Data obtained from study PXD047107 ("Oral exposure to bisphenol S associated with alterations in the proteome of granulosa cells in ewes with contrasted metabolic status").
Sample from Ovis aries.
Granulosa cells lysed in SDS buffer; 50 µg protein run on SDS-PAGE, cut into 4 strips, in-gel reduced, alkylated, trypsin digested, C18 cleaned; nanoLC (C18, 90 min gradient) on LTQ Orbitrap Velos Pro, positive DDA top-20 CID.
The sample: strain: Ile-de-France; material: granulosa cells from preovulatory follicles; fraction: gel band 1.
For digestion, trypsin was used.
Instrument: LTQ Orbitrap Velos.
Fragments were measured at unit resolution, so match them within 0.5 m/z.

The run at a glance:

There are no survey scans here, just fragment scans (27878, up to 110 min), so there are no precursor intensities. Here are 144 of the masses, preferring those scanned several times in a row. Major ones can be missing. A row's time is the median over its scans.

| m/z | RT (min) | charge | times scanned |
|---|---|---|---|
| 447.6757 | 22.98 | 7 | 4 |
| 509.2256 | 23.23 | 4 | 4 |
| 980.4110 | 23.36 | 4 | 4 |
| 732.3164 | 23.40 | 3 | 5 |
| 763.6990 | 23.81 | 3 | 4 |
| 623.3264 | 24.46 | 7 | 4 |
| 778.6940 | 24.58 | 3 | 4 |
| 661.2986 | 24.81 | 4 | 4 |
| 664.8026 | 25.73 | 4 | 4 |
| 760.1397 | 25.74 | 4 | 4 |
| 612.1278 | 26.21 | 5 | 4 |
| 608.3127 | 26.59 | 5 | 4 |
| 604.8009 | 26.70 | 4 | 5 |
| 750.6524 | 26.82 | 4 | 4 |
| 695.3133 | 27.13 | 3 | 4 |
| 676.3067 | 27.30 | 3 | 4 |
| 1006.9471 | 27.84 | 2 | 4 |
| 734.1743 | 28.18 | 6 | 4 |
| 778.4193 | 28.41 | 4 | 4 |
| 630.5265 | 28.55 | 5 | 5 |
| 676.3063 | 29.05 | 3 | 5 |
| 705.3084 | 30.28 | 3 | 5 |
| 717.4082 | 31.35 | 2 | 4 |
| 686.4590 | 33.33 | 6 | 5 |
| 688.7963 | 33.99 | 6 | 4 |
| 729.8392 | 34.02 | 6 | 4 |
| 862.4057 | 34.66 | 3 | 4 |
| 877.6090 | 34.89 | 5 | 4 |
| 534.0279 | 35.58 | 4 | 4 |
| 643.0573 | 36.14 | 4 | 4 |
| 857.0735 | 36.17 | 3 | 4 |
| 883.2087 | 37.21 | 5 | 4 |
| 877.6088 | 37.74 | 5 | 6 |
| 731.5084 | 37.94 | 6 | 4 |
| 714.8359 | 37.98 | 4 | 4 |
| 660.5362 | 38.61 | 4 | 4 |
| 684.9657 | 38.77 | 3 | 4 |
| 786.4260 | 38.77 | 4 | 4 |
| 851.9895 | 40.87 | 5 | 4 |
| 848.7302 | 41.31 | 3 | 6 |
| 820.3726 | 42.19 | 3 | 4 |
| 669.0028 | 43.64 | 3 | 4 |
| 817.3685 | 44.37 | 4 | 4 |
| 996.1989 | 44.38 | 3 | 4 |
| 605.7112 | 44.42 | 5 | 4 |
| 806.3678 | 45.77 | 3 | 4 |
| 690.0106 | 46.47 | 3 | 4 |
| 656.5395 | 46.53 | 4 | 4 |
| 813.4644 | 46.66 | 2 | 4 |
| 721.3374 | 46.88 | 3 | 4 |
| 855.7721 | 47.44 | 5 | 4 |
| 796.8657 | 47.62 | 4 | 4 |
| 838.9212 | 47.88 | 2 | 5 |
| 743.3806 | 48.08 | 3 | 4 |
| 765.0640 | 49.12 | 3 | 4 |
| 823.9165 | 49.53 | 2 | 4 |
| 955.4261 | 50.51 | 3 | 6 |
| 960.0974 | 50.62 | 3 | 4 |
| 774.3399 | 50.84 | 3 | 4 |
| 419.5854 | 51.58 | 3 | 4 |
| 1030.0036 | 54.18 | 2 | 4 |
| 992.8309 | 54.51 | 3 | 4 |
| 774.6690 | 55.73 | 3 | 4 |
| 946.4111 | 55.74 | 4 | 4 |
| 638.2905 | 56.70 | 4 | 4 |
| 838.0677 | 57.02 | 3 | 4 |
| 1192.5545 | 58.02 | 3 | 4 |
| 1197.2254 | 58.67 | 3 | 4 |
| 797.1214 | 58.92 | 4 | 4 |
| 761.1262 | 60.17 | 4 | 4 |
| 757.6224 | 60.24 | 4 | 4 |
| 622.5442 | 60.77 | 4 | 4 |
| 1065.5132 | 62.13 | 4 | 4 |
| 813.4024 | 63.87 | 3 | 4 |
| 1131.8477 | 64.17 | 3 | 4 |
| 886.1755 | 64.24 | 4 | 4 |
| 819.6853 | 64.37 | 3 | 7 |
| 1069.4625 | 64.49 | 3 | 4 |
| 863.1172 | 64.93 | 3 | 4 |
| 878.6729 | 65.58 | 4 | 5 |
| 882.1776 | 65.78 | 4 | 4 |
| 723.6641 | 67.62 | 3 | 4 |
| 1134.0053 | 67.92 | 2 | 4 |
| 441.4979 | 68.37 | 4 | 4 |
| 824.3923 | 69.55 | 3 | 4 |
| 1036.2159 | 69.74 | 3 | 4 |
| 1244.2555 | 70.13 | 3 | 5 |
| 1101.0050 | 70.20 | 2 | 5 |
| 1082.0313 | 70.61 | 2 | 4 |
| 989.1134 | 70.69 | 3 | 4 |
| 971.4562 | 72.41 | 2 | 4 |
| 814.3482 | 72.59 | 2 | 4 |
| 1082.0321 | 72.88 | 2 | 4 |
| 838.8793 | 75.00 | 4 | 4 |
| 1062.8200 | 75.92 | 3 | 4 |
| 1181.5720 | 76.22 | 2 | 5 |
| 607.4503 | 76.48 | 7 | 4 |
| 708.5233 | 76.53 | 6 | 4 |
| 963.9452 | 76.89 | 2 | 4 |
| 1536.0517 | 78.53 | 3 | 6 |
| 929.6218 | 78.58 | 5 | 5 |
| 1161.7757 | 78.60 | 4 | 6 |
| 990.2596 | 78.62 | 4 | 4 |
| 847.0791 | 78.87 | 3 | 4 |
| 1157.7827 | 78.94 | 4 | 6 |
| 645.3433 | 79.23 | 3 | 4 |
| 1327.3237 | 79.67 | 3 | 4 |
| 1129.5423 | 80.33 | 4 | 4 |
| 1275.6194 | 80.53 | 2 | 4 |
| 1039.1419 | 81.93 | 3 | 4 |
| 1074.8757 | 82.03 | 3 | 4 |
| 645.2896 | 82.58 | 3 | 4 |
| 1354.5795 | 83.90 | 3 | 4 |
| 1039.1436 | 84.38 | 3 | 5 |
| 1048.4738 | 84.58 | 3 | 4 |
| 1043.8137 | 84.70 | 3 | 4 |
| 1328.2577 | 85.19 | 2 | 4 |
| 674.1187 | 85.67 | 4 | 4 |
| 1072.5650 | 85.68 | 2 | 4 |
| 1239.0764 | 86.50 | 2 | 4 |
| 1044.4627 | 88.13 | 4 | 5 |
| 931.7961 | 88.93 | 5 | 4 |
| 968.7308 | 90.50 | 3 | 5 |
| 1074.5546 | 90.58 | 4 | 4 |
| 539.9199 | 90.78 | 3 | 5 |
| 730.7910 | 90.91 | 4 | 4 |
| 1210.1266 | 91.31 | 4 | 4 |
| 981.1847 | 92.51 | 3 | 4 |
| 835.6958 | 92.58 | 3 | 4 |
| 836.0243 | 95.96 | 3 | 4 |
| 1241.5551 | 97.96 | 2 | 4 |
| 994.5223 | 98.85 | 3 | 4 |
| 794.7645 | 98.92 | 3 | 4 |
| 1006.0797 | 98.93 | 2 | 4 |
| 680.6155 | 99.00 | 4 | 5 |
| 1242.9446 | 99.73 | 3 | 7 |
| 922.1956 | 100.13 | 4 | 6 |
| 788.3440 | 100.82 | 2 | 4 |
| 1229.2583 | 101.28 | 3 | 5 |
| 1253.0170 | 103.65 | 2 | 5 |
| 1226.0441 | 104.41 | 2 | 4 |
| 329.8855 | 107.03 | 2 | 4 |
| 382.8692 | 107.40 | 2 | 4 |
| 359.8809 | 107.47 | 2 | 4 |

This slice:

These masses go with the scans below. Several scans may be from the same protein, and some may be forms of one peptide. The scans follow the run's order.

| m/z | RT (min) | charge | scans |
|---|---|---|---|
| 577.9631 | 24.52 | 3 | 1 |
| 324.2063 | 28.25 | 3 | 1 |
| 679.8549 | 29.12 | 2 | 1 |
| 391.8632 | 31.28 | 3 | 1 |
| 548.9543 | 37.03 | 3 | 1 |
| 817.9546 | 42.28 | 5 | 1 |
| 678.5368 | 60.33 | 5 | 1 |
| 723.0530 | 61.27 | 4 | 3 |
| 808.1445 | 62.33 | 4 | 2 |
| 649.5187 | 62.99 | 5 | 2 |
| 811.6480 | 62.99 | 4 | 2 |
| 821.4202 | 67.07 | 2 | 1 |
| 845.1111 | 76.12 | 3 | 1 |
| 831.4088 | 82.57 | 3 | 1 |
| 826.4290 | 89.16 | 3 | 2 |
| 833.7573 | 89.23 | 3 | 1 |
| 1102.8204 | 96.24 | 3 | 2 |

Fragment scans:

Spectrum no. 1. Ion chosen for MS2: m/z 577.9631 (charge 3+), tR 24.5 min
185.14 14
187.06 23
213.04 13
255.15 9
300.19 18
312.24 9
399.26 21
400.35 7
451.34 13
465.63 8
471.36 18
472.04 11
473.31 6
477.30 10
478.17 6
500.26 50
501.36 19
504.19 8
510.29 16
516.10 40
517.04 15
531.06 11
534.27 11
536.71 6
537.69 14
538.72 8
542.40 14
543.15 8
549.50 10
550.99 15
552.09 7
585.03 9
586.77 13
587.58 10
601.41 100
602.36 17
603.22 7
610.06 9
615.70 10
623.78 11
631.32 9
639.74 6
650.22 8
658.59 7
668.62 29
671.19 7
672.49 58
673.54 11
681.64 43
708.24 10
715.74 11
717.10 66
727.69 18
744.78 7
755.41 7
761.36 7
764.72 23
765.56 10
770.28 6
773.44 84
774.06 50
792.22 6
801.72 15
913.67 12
Labelled peaks: 312.24 y2 +HR, 399.26 y3 +S, 500.26 y4 +T, 601.41 y5 +T, 672.49 y6 +A, 623.78 y11²⁺, 681.64 y12²⁺ +D, 717.10 y13²⁺ +A, 773.44 y14²⁺ +L, 516.10 y14³⁺, 187.06 b2 +SV, 300.19 b3 +L, 658.59 b13-H2O²⁺, 531.06 b10²⁺ or y9²⁺, 501.36 y4 iso1, 602.36 y5 iso1, 673.54 y6 iso1
Proposed sequence: SVLADQGKNFATTSHR
Match confidence: 99%

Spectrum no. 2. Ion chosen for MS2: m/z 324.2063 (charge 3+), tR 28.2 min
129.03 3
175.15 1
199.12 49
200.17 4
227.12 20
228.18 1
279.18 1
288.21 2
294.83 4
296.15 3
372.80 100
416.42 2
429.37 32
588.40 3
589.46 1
Labelled peaks: 175.15 y1 +R, 288.21 y2 +I, 588.40 y5 +GDK, 294.83 y5²⁺, 372.80 y7²⁺ +GV, 429.37 y8²⁺ +I, 227.12 b2 +II, 199.12 a2, 589.46 y5 iso1
Proposed sequence: IIGVGDKIR
Match confidence: 99%

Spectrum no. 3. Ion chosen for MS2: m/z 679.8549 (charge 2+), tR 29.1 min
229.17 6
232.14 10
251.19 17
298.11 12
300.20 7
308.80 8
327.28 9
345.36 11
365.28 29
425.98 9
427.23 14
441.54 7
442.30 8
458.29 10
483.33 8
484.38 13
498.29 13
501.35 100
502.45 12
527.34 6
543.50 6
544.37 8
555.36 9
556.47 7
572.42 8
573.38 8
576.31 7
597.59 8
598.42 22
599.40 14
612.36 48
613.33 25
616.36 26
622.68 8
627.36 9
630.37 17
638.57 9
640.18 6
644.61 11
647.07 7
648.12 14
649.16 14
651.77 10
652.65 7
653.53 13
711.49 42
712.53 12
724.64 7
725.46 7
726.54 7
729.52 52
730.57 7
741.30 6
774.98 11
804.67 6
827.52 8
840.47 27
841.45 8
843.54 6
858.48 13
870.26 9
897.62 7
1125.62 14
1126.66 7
Labelled peaks: none
Proposed sequence: unidentified

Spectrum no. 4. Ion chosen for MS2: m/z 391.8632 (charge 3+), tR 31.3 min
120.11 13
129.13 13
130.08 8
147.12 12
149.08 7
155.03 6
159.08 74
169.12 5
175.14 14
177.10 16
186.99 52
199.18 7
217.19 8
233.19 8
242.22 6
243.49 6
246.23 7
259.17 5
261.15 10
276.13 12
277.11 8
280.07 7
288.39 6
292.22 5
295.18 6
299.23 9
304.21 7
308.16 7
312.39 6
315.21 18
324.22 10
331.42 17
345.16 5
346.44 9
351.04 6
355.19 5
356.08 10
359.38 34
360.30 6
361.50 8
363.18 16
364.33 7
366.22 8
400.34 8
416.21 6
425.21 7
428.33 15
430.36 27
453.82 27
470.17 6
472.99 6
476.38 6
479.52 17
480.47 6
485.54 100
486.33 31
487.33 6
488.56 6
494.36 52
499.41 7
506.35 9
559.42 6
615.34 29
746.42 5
Labelled peaks: 147.12 y1 +K, 615.34 y7, 308.16 y7²⁺, 494.36 y11²⁺, 186.99 b2 +VS, 559.42 b6, 129.13 y1-H2O, 169.12 b2-H2O, 428.33 b5-H2O, 159.08 a2, 246.23 a3, 485.54 b11²⁺ or y11-H2O²⁺
Proposed sequence: VSSDGLGEGPAGK
Match confidence: 25%

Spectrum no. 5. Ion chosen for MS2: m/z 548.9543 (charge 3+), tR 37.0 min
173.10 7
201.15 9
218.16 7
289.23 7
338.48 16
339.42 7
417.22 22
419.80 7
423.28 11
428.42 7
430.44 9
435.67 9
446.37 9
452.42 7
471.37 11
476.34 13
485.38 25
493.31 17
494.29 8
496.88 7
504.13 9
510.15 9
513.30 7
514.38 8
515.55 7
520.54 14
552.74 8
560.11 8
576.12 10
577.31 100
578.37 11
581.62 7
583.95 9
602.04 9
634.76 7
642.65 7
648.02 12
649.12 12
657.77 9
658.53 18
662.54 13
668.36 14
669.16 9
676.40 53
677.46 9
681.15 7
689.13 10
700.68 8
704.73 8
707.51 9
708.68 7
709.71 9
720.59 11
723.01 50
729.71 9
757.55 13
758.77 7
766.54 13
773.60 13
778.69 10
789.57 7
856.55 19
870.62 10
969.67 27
Labelled peaks: 417.22 y4, 577.31 y5 +C(+57.02), 289.23 y5²⁺, 676.40 y6 +V, 789.57 y7 +L, 658.53 y12²⁺, 723.01 y13²⁺ +E, 773.60 y14²⁺ +T, 201.15 b2 +VT, 757.55 b7, 856.55 b8 +V, 969.67 b9 +L, 485.38 b9²⁺, 707.51 b13²⁺, 419.80 b8-H2O²⁺, 476.34 b9-H2O²⁺ or y13-H2O³⁺, 578.37 y5 iso1, 677.46 y6 iso1
Proposed sequence: VTEGRVDVLVC(+57.02)NAGR
Match confidence: 99%

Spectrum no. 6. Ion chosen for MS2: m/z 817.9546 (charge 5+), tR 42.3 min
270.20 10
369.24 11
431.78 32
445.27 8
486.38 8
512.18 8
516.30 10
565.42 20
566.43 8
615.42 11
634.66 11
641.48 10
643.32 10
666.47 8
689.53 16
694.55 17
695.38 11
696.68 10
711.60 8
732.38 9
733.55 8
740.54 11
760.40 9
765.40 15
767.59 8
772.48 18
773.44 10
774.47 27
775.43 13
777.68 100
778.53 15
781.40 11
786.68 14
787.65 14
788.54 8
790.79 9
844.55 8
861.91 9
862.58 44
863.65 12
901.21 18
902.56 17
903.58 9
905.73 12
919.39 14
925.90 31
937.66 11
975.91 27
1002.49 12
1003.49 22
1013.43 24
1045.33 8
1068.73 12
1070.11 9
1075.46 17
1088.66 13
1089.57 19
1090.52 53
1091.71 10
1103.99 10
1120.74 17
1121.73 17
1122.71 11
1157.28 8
Labelled peaks: 565.42 y4, 694.55 y5 +E, 765.40 y6 +A, 862.58 y7 +P, 431.78 y7²⁺, 486.38 b5, 615.42 b6 +E, 844.55 y7-H2O, 1045.33 b19-H2O²⁺, 270.20 b3-H2O or y2-H2O, 566.43 y4 iso1, 863.65 y7 iso1
Proposed sequence: SVTVVEDDDDEDGDDLLHHHHGSHAGSSSGDPAEYNLR selected as M+1
Match confidence: 90%

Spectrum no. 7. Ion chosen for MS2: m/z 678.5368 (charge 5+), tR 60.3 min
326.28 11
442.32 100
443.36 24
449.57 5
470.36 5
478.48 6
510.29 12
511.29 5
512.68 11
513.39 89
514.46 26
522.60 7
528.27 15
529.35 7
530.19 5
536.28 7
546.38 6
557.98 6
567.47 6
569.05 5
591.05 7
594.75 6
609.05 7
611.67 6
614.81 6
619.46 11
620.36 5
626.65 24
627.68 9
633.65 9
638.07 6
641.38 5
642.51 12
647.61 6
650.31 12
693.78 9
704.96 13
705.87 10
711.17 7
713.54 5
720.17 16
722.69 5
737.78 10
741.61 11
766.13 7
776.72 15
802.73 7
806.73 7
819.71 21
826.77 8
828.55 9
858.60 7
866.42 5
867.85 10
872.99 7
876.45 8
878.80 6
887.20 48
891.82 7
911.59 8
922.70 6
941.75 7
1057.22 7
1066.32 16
Labelled peaks: none
Proposed sequence: no reliable match

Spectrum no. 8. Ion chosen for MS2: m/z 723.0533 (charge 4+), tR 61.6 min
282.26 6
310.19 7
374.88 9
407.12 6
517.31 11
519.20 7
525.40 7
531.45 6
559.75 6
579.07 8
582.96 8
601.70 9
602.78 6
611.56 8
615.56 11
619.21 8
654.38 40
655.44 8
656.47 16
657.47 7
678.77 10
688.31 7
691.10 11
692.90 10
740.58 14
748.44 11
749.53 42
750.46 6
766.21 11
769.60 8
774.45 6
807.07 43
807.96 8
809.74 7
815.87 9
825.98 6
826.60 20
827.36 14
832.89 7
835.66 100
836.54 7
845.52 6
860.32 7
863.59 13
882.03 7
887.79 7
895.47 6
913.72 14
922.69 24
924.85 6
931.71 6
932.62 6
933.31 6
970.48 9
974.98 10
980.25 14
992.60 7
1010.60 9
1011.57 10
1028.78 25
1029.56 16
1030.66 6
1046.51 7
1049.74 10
Labelled peaks: none
Proposed sequence: no confident match

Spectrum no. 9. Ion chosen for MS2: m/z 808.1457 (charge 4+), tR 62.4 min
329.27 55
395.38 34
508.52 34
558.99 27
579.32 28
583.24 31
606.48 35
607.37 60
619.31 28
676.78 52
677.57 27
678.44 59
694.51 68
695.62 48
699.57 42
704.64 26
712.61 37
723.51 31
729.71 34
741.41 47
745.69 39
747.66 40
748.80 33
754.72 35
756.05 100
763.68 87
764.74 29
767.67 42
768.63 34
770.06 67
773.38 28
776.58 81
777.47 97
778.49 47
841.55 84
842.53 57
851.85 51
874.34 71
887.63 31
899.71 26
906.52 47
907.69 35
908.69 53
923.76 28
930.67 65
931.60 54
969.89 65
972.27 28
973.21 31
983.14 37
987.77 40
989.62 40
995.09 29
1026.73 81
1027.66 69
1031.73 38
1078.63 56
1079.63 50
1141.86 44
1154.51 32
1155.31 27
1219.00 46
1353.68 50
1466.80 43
Labelled peaks: 395.38 y3 +FTK, 508.52 y4 +L, 607.37 y5 +V, 694.51 y6 +S, 841.55 y7 +F, 969.89 y8 +Q, 1026.73 y9 +G, 1141.86 y10 +D, 874.34 y15²⁺, 583.24 y15³⁺, 930.67 y16²⁺ +I, 712.61 y18³⁺ +C(+57.02)D, 1154.51 y20²⁺ +GD, 770.06 y20³⁺, 1219.00 y21²⁺ +E, 923.76 b8, 754.72 b20³⁺, 995.09 b26³⁺, 972.27 b17-H2O²⁺, 842.53 y7 iso1
Proposed sequence: QQTEHAVEGDC(+57.02)DIHVLKQDGQFSVLFTK
Match confidence: 99%

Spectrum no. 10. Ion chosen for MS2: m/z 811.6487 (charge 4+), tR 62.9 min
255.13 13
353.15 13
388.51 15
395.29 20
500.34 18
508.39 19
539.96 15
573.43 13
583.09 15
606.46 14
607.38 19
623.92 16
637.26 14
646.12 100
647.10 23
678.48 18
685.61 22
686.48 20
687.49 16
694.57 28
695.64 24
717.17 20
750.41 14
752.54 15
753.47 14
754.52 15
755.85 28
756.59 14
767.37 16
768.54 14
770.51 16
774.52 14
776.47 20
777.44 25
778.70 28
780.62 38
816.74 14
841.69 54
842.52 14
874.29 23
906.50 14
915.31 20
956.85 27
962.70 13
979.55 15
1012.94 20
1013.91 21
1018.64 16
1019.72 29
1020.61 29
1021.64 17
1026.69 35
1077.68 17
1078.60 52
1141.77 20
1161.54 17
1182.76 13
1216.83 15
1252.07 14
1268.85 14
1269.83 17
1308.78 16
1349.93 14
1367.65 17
Labelled peaks: none
Proposed sequence: no confident match

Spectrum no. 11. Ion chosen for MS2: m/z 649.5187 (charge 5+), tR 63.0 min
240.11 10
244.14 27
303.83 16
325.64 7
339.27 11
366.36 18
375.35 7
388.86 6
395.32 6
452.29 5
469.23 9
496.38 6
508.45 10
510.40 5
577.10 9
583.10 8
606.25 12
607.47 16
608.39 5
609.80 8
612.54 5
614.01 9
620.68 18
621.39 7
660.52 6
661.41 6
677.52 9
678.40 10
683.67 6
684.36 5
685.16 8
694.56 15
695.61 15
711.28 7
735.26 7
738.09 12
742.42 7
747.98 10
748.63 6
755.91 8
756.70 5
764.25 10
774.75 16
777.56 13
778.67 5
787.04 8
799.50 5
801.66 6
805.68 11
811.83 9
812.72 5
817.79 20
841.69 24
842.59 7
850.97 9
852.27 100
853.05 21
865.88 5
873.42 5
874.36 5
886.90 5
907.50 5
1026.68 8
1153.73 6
Labelled peaks: 395.32 y3 +FTK, 508.45 y4 +L, 607.47 y5 +V, 694.56 y6 +S, 841.69 y7 +F, 1026.68 y9 +GQ, 805.68 y14²⁺, 583.10 y15³⁺ +H, 678.40 b6-NH3, 777.56 b7-NH3, 677.52 y6-NH3 or b6-H2O, 817.79 y21³⁺ or b14²⁺, 608.39 y5 iso1, 778.67 b7-NH3 iso1, 842.59 y7 iso1
Proposed sequence: QQTEHAVE(+14.02)GDC(+57.02)DIHVLKQDGQFSVLFTK
Match confidence: 20%
Also possible: QQTEHAVEGD(+14.02)C(+57.02)DIHVLKQDGQFSVLFTK (5%); QQTEHAVEGDC(+57.02)D(+14.02)IHVLKQDGQFSVLFTK (5%)

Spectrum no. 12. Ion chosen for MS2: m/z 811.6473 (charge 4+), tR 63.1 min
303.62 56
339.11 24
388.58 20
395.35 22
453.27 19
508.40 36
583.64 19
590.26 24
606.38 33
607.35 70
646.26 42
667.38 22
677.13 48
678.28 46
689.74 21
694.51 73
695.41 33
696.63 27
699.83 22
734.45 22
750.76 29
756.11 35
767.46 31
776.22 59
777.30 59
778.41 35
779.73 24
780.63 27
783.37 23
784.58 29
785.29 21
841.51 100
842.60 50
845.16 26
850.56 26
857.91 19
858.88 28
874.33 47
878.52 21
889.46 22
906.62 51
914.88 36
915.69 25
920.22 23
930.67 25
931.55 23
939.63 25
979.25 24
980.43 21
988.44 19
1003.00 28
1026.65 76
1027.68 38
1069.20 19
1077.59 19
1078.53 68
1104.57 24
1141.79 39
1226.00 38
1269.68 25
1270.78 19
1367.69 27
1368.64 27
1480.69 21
Compared with scan 9, this peptide measures about 14.01 Da heavier. The peaks in common include that scan's y3, y4, y6, y7, y9, y10 and y16²⁺. Moved by the same mass, divided by the ion's charge: scan 9's y21²⁺ to 1226.00.
Labelled peaks: 395.35 y3 +FTK, 508.40 y4 +L, 694.51 y6 +SV, 841.51 y7 +F, 1026.65 y9 +GQ, 1141.79 y10 +D, 1269.68 y11 +Q, 930.67 y16²⁺, 1226.00 y21²⁺, 920.22 y24³⁺ +HAV, 1368.64 b24²⁺, 606.38 b5-H2O, 1077.59 b10-H2O, 1078.53 b10-NH3, 1367.69 b12-NH3, 1480.69 b13-NH3, 667.38 a6, 607.35 y5 or b5-NH3, 874.33 y15²⁺ or y23³⁺, 979.25 b17-H2O²⁺ or y17-H2O²⁺, 988.44 y17²⁺ or b17²⁺, 842.60 y7 iso1, 1027.68 y9 iso1, 1270.78 y11 iso1
Proposed sequence: QQTEHAVEGDC(+71.04)DIHVLKQDGQFSVLFTK
Match confidence: 70%

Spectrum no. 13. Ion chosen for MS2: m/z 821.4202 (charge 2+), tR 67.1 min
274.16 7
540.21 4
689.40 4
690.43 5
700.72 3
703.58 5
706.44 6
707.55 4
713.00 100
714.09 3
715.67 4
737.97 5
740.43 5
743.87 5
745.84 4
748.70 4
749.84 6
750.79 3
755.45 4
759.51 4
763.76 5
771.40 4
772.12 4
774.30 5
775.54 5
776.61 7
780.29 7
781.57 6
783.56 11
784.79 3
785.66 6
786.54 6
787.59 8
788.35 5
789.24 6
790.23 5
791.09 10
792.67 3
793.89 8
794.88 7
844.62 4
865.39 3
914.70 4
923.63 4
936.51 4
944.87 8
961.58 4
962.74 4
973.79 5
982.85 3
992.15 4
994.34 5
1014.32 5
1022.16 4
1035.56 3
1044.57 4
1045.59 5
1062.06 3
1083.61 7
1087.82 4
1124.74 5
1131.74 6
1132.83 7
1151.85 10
Labelled peaks: 274.16 y2 +VR, 844.62 y7, 713.00 y13²⁺, 780.29 b8-H2O
Proposed sequence: GC(+57.02)PPGSLETLQLDVR
Match confidence: 85%

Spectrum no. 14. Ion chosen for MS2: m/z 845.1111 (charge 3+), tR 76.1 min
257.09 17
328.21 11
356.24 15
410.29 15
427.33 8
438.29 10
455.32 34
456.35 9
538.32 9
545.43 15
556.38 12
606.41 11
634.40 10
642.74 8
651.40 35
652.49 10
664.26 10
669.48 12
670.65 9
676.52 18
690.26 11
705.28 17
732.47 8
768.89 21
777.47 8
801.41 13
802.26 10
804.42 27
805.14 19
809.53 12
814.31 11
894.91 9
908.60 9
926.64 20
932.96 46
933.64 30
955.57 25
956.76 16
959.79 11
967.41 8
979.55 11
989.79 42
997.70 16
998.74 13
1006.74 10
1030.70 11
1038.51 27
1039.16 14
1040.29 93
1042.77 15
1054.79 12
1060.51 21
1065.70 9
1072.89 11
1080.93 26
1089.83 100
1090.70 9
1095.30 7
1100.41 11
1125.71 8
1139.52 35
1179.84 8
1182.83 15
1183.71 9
Labelled peaks: 545.43 y4, 955.57 y8, 676.52 y12²⁺, 768.89 y15²⁺ +GAG, 804.42 y16²⁺ +A, 932.96 y18²⁺ +WA, 989.79 y19²⁺ +I, 1040.29 y20²⁺ +T, 1089.83 y21²⁺ +V, 1139.52 y22²⁺ +V, 356.24 b4, 455.32 b5 +V, 556.38 b6 +T, 669.48 b7 +I, 926.64 b9 +WA, 997.70 b10 +A, 1125.71 b12 +GA, 1182.83 b13 +G, 438.29 b5-NH3, 538.32 b6-H2O, 651.40 b7-H2O, 908.60 b9-H2O, 979.55 b10-H2O, 427.33 a5, 1042.77 y9 or b22-H2O²⁺, 456.35 b5 iso1, 652.49 b7-H2O iso1, 956.76 y8 iso1, 1183.71 b13 iso1
Proposed sequence: AGQVVTIWAAGAGATHSPPTDLVWK
Match confidence: 99%

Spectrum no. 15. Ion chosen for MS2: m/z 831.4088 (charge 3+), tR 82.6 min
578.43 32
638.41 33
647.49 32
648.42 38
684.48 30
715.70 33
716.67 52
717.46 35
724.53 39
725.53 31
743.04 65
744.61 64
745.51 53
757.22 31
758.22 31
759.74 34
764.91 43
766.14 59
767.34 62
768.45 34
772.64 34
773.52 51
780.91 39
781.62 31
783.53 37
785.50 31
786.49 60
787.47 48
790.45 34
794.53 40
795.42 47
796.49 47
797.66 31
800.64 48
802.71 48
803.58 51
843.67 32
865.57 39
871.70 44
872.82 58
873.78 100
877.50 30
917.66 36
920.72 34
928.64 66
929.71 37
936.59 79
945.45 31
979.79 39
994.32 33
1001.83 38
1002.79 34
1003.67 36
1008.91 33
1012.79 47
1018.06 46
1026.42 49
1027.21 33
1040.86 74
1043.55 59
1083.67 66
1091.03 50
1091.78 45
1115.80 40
Labelled peaks: none
Proposed sequence: unassigned

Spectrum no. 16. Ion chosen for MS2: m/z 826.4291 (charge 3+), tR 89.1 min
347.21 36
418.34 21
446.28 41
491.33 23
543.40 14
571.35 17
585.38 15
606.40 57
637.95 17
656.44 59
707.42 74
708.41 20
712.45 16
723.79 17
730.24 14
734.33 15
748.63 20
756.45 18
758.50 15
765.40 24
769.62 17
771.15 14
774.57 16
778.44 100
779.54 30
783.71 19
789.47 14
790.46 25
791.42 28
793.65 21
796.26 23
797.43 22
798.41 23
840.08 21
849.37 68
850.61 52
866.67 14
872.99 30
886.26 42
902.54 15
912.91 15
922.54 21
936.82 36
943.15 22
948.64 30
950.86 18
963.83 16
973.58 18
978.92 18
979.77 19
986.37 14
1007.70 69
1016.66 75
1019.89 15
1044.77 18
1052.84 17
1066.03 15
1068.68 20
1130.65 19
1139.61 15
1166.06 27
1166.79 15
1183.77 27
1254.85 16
Labelled peaks: 491.33 y4, 606.40 y5 +D, 707.42 y6 +T, 778.44 y7 +A, 849.37 y8 +A, 948.64 y9 +V, 1016.66 y20²⁺, 1066.03 y21²⁺ +V, 1139.61 y22²⁺ +F, 347.21 b3 +AQF, 446.28 b4 +V, 543.40 b5 +P, 730.24 b14²⁺, 765.40 b15²⁺ +A, 886.26 b18²⁺ +VAA, 936.82 b19²⁺ +T, 1166.06 b23²⁺, 1007.70 y20-H2O²⁺, 756.45 b15-H2O²⁺, 418.34 a4, 656.44 b6 or b13²⁺, 1130.65 b22²⁺ or y22-H2O²⁺, 708.41 y6 iso1, 779.54 y7 iso1
Proposed sequence: AQFVPLPGSVSVEFAVAATDC(+57.02)IAK
Match confidence: 99%

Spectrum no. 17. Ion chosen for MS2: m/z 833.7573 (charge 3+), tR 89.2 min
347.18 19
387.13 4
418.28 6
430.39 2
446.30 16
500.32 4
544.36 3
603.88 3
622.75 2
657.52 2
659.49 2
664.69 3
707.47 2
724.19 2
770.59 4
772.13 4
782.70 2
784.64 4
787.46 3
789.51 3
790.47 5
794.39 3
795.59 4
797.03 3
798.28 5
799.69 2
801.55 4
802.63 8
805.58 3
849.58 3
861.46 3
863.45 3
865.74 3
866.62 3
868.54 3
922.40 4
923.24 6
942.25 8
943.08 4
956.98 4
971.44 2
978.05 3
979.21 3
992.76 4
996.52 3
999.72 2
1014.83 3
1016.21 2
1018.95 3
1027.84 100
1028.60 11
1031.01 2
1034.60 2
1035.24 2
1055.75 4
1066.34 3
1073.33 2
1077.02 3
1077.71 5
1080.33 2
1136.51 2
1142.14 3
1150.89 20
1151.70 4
Labelled peaks: 707.47 y6, 1027.84 y20²⁺, 1150.89 y22²⁺ +FV, 347.18 b3 +AQF, 446.30 b4 +V, 996.52 b10
Proposed sequence: AQFVPLPGSVSVEFAVAATDC(+57.02)IAK, carrying a sodium ion in place of a proton (+21.982 Da) at an undetermined site
Match confidence: 40%

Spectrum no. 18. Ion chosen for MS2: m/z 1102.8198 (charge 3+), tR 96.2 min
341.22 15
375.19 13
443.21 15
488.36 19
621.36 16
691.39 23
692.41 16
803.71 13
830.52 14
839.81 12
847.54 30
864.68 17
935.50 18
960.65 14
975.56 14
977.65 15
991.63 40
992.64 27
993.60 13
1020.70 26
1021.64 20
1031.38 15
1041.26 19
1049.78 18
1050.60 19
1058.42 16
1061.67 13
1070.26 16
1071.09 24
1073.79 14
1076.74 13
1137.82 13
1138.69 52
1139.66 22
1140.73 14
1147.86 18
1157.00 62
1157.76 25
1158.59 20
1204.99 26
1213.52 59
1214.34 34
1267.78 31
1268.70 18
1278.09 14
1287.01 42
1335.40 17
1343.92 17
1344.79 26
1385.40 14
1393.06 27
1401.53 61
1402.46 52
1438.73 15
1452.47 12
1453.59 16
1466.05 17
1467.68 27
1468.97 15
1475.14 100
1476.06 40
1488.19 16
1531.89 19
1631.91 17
Labelled peaks: 691.39 y6, 991.63 y9 +GNE, 1138.69 y10 +F, 1267.78 y11 +E, 1467.68 y13 +AE, 1049.78 y18²⁺, 1213.52 y21²⁺ +LIT, 1287.01 y22²⁺ +F, 1343.92 y23²⁺ +N, 1401.53 y24²⁺ +D, 1475.14 y25²⁺ +F, 621.36 b6, 803.71 b14²⁺, 1020.70 b18²⁺, 1452.47 b25²⁺, 341.22 b4-H2O, 488.36 b5-H2O, 977.65 b9-H2O, 1139.66 y10 iso1, 1268.70 y11 iso1
Proposed sequence: SGTIFDNFLITNDEAYAEEFGNETWGVTK with a potassium ion in place of a proton (+37.956 Da); the site is not settled
Match confidence: 40%

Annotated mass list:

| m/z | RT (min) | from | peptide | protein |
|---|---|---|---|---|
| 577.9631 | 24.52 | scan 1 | SVLADQGKNFATTSHR | Mitochondrial fission regulator (A0A836CZP7) |
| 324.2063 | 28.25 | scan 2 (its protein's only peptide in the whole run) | IIGVGDKIR | ATP5F1C (rests on one peptide) |
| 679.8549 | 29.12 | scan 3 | not assigned | - |
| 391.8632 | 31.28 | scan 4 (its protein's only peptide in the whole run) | VSSDGLGEGPAGK (only a guess) | CT47C1, if the peptide is right (rests on one peptide) |
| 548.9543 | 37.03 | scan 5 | VTEGRVDVLVC(+57.02)NAGR | Bifunctional coenzyme A synthase (A0A836A4S7) |
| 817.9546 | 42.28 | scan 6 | SVTVVEDDDDEDGDDLLHHHHGSHAGSSSGDPAEYNLR selected as M+1 | Prelamin-A/C (A0A836APU3) |
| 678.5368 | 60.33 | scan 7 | not assigned | - |
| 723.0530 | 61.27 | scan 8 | not assigned | - |
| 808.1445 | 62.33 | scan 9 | QQTEHAVEGDC(+57.02)DIHVLKQDGQFSVLFTK | AHSG |
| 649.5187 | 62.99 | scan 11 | QQTEHAVE(+14.02)GDC(+57.02)DIHVLKQDGQFSVLFTK (only a guess) | AHSG, if the peptide is right |
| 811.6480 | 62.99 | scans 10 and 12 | QQTEHAVEGDC(+71.04)DIHVLKQDGQFSVLFTK (uncertain) | AHSG, if the peptide is right |
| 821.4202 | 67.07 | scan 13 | GC(+57.02)PPGSLETLQLDVR | Bifunctional coenzyme A synthase (A0A836A4S7) |
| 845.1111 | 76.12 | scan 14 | AGQVVTIWAAGAGATHSPPTDLVWK | Prelamin-A/C (A0A836APU3) |
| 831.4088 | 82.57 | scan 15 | not assigned | - |
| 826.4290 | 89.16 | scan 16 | AQFVPLPGSVSVEFAVAATDC(+57.02)IAK | AHSG |
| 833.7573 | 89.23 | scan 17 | AQFVPLPGSVSVEFAVAATDC(+57.02)IAK plus a sodium ion in place of a proton (+21.982 Da), site not determined (only a guess) | AHSG, if the peptide is right |
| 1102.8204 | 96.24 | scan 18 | SGTIFDNFLITNDEAYAEEFGNETWGVTK with a potassium ion in place of a proton (+37.956 Da) (unlocalised) (only a guess) | Calreticulin (A0A6P7E595), if the peptide is right |

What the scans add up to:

- Scans 5 and 13: 2 peptides of Bifunctional coenzyme A synthase (JEQ12_002733, A0A836A4S7). These scans cover residues 54-68 and 80-94 of its 868 residues.
- Scans 6 and 14: 2 peptides of Prelamin-A/C (JEQ12_000979, A0A836APU3). These scans cover residues 491-515 and 546-583 of its 1496 residues.
- Scans 9 and 16: 2 peptides of Alpha-2-HS-glycoprotein (AHSG, P29701). These scans cover residues 104-131 and 188-211 of its 364 residues. Scans 11, 12 and 17 may belong here too.